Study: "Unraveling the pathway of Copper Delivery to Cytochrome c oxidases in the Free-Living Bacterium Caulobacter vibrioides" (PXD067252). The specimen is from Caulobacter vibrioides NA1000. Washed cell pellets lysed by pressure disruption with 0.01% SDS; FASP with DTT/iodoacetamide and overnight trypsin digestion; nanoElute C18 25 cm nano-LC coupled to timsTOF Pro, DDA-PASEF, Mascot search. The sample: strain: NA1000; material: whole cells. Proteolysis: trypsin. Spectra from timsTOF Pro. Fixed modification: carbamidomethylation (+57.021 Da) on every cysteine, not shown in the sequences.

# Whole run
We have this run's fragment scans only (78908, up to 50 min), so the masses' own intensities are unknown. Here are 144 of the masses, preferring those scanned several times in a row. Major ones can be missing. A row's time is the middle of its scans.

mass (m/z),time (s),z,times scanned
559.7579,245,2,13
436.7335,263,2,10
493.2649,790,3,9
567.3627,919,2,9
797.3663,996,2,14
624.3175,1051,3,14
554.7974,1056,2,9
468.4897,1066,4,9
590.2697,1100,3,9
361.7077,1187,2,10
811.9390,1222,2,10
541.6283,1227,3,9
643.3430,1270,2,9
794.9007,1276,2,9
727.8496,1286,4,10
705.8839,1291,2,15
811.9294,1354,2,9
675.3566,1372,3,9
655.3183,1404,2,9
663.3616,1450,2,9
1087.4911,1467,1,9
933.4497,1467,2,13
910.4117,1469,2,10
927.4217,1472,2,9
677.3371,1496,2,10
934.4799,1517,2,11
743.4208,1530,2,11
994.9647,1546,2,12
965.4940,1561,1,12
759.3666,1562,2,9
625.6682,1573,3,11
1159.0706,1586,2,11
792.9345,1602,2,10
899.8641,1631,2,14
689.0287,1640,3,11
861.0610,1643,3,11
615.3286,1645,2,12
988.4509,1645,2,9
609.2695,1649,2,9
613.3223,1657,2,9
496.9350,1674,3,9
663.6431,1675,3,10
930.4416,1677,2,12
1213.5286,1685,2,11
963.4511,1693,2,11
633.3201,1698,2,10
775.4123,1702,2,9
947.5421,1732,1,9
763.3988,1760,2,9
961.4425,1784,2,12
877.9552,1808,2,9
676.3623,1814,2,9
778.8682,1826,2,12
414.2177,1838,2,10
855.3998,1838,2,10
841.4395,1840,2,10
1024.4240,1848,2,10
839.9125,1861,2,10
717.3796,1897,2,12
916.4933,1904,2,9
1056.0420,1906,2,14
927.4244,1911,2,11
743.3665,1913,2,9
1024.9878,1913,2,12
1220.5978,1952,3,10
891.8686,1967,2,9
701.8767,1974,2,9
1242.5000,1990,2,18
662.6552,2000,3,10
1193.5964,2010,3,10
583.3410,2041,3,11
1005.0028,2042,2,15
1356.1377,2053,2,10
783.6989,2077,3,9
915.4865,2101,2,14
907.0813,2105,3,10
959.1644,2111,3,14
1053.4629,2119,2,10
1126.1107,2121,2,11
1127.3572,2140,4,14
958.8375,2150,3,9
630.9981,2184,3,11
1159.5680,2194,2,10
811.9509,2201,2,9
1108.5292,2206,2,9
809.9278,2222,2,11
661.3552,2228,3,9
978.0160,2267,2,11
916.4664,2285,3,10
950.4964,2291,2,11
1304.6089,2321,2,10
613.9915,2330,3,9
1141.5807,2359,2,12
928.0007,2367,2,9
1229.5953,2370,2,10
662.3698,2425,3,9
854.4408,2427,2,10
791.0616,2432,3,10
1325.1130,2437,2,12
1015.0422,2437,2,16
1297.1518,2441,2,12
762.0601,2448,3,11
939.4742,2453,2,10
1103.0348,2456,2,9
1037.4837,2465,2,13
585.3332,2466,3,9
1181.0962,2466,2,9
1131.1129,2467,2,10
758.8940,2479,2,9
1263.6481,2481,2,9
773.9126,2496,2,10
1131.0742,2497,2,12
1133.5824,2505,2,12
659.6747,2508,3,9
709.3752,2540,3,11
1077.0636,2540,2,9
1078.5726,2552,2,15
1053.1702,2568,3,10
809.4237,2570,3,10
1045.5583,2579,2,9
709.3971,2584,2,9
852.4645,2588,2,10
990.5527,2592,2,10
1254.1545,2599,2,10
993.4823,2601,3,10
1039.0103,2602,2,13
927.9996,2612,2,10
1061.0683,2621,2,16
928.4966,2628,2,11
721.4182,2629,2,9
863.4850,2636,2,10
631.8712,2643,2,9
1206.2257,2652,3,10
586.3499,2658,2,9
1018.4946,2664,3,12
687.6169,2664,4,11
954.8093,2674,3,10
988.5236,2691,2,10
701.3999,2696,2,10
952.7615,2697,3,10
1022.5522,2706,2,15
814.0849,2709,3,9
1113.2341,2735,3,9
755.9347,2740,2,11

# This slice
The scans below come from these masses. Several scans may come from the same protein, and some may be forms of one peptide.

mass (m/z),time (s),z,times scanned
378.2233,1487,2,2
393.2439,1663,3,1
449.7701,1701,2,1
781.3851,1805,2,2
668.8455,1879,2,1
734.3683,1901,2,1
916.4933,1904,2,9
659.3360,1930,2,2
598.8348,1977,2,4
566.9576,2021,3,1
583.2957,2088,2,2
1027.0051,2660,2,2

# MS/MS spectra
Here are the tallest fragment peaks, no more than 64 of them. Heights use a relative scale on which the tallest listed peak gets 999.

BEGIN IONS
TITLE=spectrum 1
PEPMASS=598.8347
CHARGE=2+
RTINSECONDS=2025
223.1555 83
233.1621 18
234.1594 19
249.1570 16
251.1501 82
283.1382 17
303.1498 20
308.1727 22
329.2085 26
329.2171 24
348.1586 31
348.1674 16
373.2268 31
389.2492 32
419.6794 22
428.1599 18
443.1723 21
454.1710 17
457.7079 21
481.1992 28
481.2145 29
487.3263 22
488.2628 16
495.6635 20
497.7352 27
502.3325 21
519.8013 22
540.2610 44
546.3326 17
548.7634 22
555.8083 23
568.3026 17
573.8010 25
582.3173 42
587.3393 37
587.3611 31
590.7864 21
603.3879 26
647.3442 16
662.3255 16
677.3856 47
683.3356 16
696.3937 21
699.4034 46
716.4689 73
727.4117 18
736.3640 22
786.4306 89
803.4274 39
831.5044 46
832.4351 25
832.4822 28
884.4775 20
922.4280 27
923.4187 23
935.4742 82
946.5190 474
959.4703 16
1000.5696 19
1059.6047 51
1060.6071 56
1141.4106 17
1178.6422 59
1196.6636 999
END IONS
Labelled peaks: 223.1555 (a2); 251.1501 (b2); 348.1674 (b6 2+); 389.2492 (y3); 481.1992 (b4); 502.3325 (y4); 603.3879 (y5); 716.4689 (y6); 831.5044 (y7); 946.5190 (y8); 1059.6047 (y9); 1060.6071 (y9 M+1); 1196.6636 (p)
Likeliest peptide: HIDDLTLITR (confidence 0.99)
Protein: Type IV secretion system protein virB4 (CCNA_02501, A0A0H3CAP0)

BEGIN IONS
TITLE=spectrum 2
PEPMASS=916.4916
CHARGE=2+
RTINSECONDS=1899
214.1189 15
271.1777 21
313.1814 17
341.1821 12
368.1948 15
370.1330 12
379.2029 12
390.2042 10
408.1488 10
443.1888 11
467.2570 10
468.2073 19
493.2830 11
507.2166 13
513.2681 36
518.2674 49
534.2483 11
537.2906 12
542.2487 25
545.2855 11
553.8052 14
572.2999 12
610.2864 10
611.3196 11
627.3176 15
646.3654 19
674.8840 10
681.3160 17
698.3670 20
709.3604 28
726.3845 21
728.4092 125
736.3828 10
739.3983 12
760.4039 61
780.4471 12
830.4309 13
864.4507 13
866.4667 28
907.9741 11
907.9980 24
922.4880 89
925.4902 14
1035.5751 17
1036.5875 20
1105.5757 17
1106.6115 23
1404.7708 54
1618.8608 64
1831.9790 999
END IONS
Labelled peaks: no ion series assigned
Likeliest peptide: not identified

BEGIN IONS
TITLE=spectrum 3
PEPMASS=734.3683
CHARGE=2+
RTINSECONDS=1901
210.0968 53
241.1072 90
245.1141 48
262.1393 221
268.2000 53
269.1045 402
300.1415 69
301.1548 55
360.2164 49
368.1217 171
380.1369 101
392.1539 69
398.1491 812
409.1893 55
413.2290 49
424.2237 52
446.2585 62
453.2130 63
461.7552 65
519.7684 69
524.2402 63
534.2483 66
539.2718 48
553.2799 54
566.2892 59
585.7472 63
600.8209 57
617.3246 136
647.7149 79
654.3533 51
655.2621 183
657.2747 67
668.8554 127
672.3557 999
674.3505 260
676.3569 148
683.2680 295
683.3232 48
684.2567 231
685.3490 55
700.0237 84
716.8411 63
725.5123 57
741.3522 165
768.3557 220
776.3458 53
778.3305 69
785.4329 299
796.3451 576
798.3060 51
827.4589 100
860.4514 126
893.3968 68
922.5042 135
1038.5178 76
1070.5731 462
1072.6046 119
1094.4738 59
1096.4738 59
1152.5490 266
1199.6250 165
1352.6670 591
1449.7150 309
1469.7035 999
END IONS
Labelled peaks: 241.1072 (a2); 269.1045 (b2); 380.1369 (b3-H2O); 398.1491 (b3); 617.3246 (y5); 668.8554 (y12 2+); 674.3505 (y6); 860.4514 (y8); 1070.5731 (y10); 1199.6250 (y11)
Likeliest peptide: MHEPISVGELAER (confidence 0.99)
Protein: MarR-family HTH transcriptional regulator / N-acyltransferase (CCNA_03989, A0A0H3J4B5)
Looks chimeric with: DSIDDHLPEAIDK (2+), giving 262.1393 (y2); 446.2585 (y4); 672.3557 (y6); 796.3451 (b7); 893.3968 (b8); 922.5042 (y8); 1152.5490 (y10); 1352.6670 (y12)

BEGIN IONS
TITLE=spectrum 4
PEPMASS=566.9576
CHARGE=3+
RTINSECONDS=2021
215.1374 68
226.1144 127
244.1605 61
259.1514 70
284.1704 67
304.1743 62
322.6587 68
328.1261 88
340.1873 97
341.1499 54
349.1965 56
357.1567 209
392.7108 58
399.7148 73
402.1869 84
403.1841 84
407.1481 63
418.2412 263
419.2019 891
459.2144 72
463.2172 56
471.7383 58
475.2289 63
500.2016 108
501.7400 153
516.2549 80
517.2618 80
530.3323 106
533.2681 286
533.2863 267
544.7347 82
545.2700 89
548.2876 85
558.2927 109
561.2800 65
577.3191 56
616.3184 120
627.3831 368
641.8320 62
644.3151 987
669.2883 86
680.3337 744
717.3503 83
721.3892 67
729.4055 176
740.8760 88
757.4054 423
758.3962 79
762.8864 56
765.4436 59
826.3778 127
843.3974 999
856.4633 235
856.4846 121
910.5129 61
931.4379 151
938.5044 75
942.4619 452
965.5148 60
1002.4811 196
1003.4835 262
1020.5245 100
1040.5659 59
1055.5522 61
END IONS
Labelled peaks: 304.1743 (b2); 322.6587 (b5 2+); 418.2412 (y3); 419.2019 (b3); 463.2172 (y7-NH3 2+); 471.7383 (y7 2+); 516.2549 (b4); 533.2681 (y4); 561.2800 (p-NH3 3+); 616.3184 (a5); 644.3151 (b5); 680.3337 (y5); 729.4055 (a6); 757.4054 (b6); 762.8864 (b12 2+); 826.3778 (y6-NH3); 843.3974 (y6); 856.4633 (b7); 942.4619 (y7); 1055.5522 (y8)
Likeliest peptide: RFDPQIVYFDKDR (confidence 0.99)
Protein: Type IV secretion system protein virB4 (CCNA_02501, A0A0H3CAP0)

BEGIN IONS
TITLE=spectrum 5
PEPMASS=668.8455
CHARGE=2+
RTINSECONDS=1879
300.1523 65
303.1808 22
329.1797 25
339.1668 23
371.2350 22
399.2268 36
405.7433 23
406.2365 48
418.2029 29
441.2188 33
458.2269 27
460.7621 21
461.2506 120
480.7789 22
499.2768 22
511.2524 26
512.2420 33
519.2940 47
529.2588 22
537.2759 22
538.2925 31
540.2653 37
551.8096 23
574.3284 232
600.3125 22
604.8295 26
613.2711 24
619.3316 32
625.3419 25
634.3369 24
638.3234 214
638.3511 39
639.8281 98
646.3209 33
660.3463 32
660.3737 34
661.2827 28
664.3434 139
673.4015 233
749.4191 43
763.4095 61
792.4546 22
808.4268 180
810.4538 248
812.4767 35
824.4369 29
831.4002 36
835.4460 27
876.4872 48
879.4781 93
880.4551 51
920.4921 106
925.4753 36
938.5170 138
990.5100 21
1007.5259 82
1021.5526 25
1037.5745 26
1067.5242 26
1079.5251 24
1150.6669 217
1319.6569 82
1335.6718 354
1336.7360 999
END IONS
Labelled peaks: 303.1808 (y3); 458.2269 (b4); 511.2524 (b5-H2O); 512.2420 (b5-NH3); 529.2588 (b5); 537.2759 (y5); 551.8096 (y11-H2O 2+); 638.3234 (y6); 808.4268 (y8); 879.4781 (y9); 990.5100 (y10-NH3); 1007.5259 (y10)
Likeliest peptide: ESLQAGLTAYGAR (confidence 0.99)
Protein: Type IV secretion system protein virB4 (CCNA_02501, A0A0H3CAP0)
Looks chimeric with: ADLVQHVLTNAR (2+), giving 300.1523 (b3); 574.3284 (y5); 664.3434 (b6); 673.4015 (y6); 763.4095 (b7); 810.4538 (y7); 876.4872 (b8); 938.5170 (y8); 1150.6669 (y10)

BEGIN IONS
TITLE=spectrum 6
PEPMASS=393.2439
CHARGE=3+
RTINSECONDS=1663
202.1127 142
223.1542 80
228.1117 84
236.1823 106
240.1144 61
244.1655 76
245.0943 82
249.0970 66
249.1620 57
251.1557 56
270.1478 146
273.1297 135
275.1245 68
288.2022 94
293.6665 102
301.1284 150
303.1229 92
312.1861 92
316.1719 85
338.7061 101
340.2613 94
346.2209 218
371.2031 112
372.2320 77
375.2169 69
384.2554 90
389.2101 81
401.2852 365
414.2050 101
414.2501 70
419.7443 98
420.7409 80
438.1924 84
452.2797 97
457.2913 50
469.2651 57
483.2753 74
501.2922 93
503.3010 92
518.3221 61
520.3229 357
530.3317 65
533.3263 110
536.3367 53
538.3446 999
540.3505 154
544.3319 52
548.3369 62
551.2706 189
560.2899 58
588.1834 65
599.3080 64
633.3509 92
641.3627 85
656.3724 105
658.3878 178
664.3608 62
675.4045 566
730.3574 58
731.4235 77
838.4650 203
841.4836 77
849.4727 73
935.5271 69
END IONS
Labelled peaks: 288.2022 (y2); 340.2613 (b3); 384.2554 (y3-NH3); 401.2852 (y3); 501.2922 (internal-HHLI); 538.3446 (y4); 551.2706 (internal-IYHH); 675.4045 (y5); 838.4650 (y6)
Likeliest peptide: IIIYHHLIR (confidence 0.99)
Protein: Type IV secretion system protein virB4 (CCNA_02501, A0A0H3CAP0)

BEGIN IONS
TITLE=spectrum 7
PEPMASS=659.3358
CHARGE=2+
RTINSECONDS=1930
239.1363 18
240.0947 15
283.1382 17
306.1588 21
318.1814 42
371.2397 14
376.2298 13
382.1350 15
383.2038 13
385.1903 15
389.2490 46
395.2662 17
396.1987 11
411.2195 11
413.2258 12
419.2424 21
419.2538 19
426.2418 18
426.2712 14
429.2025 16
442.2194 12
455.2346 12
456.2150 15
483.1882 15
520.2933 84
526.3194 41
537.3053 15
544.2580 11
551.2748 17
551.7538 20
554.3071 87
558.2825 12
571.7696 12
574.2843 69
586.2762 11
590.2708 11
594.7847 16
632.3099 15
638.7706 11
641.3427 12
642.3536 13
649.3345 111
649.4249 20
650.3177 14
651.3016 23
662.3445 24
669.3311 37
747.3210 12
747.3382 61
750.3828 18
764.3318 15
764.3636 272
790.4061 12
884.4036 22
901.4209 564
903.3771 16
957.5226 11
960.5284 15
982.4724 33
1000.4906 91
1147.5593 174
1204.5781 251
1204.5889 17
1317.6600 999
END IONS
Labelled peaks: 306.1588 (y2); 318.1814 (b3); 382.1350 (internal-HDE); 419.2424 (y3); 520.2933 (y4); 554.3071 (b5); 574.2843 (y9 2+); 632.3099 (y5-NH3); 641.3427 (a6); 649.3345 (y5); 669.3311 (b6); 747.3382 (y6-NH3); 764.3636 (y6); 884.4036 (y7-NH3); 901.4209 (y7); 982.4724 (y8-H2O); 1000.4906 (y8); 1147.5593 (y9); 1204.5781 (y10); 1317.6600 (p)
Likeliest peptide: LGFVHDETIMR (confidence 0.99)
Protein: MarR-family HTH transcriptional regulator / N-acyltransferase (CCNA_03989, A0A0H3J4B5)

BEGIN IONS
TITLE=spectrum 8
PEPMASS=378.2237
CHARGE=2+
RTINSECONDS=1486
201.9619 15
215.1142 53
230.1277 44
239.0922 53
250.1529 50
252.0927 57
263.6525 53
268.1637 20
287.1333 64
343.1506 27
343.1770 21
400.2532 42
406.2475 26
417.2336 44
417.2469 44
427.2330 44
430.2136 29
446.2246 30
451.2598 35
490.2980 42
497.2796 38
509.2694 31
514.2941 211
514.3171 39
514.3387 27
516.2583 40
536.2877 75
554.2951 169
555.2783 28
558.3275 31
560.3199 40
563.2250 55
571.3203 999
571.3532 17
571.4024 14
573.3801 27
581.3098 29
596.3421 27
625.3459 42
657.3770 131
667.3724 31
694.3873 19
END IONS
Labelled peaks: 268.1637 (internal-LGP); 287.1333 (y2-NH3); 417.2469 (y3); 497.2796 (y4-NH3); 514.2941 (y4); 554.2951 (y5-NH3); 571.3203 (y5); 667.3724 (y6-NH3)
Likeliest peptide: ALGPLER (confidence 0.90)
Protein: MarR-family HTH transcriptional regulator / N-acyltransferase (CCNA_03989, A0A0H3J4B5)

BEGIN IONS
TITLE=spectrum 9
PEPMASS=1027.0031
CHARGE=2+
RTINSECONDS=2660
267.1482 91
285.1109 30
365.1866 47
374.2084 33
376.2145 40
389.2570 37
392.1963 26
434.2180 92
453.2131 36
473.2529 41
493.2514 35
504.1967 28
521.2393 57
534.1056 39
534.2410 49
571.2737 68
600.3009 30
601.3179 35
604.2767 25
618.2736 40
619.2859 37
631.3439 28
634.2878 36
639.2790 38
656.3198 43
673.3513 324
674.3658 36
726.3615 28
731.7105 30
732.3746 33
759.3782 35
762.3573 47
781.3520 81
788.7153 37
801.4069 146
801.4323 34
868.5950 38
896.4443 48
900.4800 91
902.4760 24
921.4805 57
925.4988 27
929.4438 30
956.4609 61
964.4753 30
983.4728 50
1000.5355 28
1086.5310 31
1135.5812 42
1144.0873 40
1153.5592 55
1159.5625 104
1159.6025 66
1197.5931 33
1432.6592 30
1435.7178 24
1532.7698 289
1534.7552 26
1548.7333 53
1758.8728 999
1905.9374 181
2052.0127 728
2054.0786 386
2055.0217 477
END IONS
Labelled peaks: 267.1482 (a2); 374.2084 (internal-PYI); 392.1963 (b3); 434.2180 (y4); 521.2393 (b4); 534.2410 (internal-PYIC); 600.3009 (internal-PEPYI); 656.3198 (y7-NH3); 673.3513 (y7); 732.3746 (internal-PYICVV); 781.3520 (b6); 801.4069 (y8); 900.4800 (y9); 1153.5592 (b9); 1159.5625 (y11); 1435.7178 (y13); 1532.7698 (y14); 1548.7333 (b13); 1758.8728 (y16); 1905.9374 (y17)
Likeliest peptide: FFPEPYICVVQPAAAMGR (confidence 0.99)
Protein: PurR-family transcriptional regulator (CCNA_00609, A0A0H3C549)

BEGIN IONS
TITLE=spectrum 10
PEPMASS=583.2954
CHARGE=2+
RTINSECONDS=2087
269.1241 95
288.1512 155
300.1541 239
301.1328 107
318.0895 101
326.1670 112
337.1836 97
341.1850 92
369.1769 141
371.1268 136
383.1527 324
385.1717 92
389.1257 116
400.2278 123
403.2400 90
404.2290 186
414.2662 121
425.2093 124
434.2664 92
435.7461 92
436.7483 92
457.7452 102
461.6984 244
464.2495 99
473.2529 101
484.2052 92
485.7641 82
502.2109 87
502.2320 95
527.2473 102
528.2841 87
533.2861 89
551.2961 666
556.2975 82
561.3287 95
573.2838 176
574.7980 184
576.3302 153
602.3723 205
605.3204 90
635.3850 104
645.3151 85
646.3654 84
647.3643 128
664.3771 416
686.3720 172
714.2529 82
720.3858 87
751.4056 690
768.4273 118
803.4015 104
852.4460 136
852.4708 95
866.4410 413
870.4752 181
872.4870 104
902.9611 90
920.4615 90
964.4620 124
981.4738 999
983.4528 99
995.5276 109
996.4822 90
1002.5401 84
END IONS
Labelled peaks: 300.1541 (b3); 404.2290 (y3); 425.2093 (y7-NH3 2+); 484.2052 (b5-H2O); 502.2109 (b5); 533.2861 (y4-H2O); 551.2961 (y4); 646.3654 (y5-H2O); 664.3771 (y5); 751.4056 (y6); 866.4410 (y7); 981.4738 (y8)
Likeliest peptide: ALDDSIFTQR (confidence 0.99)
Protein: Type IV secretion system protein virB4 (CCNA_02501, A0A0H3CAP0)

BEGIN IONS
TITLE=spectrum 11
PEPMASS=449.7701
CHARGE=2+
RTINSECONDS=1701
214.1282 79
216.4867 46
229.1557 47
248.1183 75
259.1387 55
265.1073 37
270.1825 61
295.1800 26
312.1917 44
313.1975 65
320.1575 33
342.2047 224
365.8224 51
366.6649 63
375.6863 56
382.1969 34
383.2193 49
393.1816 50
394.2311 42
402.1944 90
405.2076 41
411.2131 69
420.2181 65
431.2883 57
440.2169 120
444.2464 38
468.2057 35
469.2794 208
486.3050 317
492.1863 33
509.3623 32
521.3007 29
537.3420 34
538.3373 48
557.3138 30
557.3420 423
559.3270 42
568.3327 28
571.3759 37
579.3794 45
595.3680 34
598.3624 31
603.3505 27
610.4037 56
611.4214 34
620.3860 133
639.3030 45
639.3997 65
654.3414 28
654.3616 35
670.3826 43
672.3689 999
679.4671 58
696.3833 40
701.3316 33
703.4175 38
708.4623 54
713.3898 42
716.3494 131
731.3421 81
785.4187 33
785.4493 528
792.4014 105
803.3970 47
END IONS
Labelled peaks: 259.1387 (y2-NH3); 312.1917 (internal-PIT); 342.2047 (b3); 469.2794 (y4-NH3); 486.3050 (y4); 557.3420 (y5); 654.3616 (y6-H2O); 672.3689 (y6); 785.4493 (y7)
Likeliest peptide: ILDAPITR (confidence 0.99)
Protein: Type IV secretion system protein virB4 (CCNA_02501, A0A0H3CAP0)

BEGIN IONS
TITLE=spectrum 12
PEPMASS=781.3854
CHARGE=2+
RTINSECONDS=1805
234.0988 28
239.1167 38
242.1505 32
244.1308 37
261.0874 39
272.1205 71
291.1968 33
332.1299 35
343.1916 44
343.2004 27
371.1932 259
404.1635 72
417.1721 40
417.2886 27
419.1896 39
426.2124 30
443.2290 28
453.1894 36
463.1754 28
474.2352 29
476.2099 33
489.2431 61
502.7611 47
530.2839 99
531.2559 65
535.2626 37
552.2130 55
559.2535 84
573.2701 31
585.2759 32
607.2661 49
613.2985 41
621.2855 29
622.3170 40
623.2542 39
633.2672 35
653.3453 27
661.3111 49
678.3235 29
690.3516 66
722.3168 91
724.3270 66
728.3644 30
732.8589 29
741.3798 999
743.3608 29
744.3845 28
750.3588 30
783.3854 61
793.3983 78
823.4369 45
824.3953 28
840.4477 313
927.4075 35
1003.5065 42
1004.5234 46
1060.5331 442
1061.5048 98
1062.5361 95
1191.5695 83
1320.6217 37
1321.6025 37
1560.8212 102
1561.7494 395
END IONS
Labelled peaks: 242.1505 (b3); 332.1299 (internal-AEM); 343.2004 (a4); 371.1932 (b4); 474.2352 (internal-YVPN); 530.2839 (y4); 531.2559 (a6); 559.2535 (b6); 585.2759 (b11 2+); 722.3168 (b7); 741.3798 (y6); 840.4477 (y7); 1003.5065 (y8); 1060.5331 (y9); 1191.5695 (y10); 1320.6217 (y11); 1561.7494 (p)
Likeliest peptide: VAAEMGYVPNHFAR (confidence 0.99)
Protein: PurR-family transcriptional regulator (CCNA_00609, A0A0H3C549)

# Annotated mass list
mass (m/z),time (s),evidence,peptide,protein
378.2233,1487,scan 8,ALGPLER,MarR-family HTH transcriptional regulator / N-acyltransferase (A0A0H3J4B5)
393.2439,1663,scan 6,IIIYHHLIR,Type IV secretion system protein virB4 (A0A0H3CAP0)
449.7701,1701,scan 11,ILDAPITR,Type IV secretion system protein virB4 (A0A0H3CAP0)
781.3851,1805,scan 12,VAAEMGYVPNHFAR,PurR-family transcriptional regulator (A0A0H3C549)
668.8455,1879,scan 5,ESLQAGLTAYGAR,Type IV secretion system protein virB4 (A0A0H3CAP0)
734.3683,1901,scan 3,MHEPISVGELAER,MarR-family HTH transcriptional regulator / N-acyltransferase (A0A0H3J4B5)
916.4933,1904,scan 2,no label,-
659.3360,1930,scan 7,LGFVHDETIMR,MarR-family HTH transcriptional regulator / N-acyltransferase (A0A0H3J4B5)
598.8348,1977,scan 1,HIDDLTLITR,Type IV secretion system protein virB4 (A0A0H3CAP0)
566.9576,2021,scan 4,RFDPQIVYFDKDR,Type IV secretion system protein virB4 (A0A0H3CAP0)
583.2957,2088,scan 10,ALDDSIFTQR,Type IV secretion system protein virB4 (A0A0H3CAP0)
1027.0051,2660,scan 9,FFPEPYICVVQPAAAMGR,PurR-family transcriptional regulator (A0A0H3C549)

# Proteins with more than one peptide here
- Scans 1, 4, 5, 6, 10 and 11: 6 peptides of Type IV secretion system protein virB4 (CCNA_02501, A0A0H3CAP0). These scans cover residues 30-39, 81-89, 168-180, 463-475, 609-616 and 646-655 of its 794 residues.
- Scans 3, 7 and 8: 3 peptides of MarR-family HTH transcriptional regulator / N-acyltransferase (CCNA_03989, A0A0H3J4B5). These scans cover residues 53-65, 76-82 and 291-301 of its 319 residues.
- Scans 9 and 12: 2 peptides of PurR-family transcriptional regulator (CCNA_00609, A0A0H3C549). These scans cover residues 46-59 and 292-309 of its 348 residues.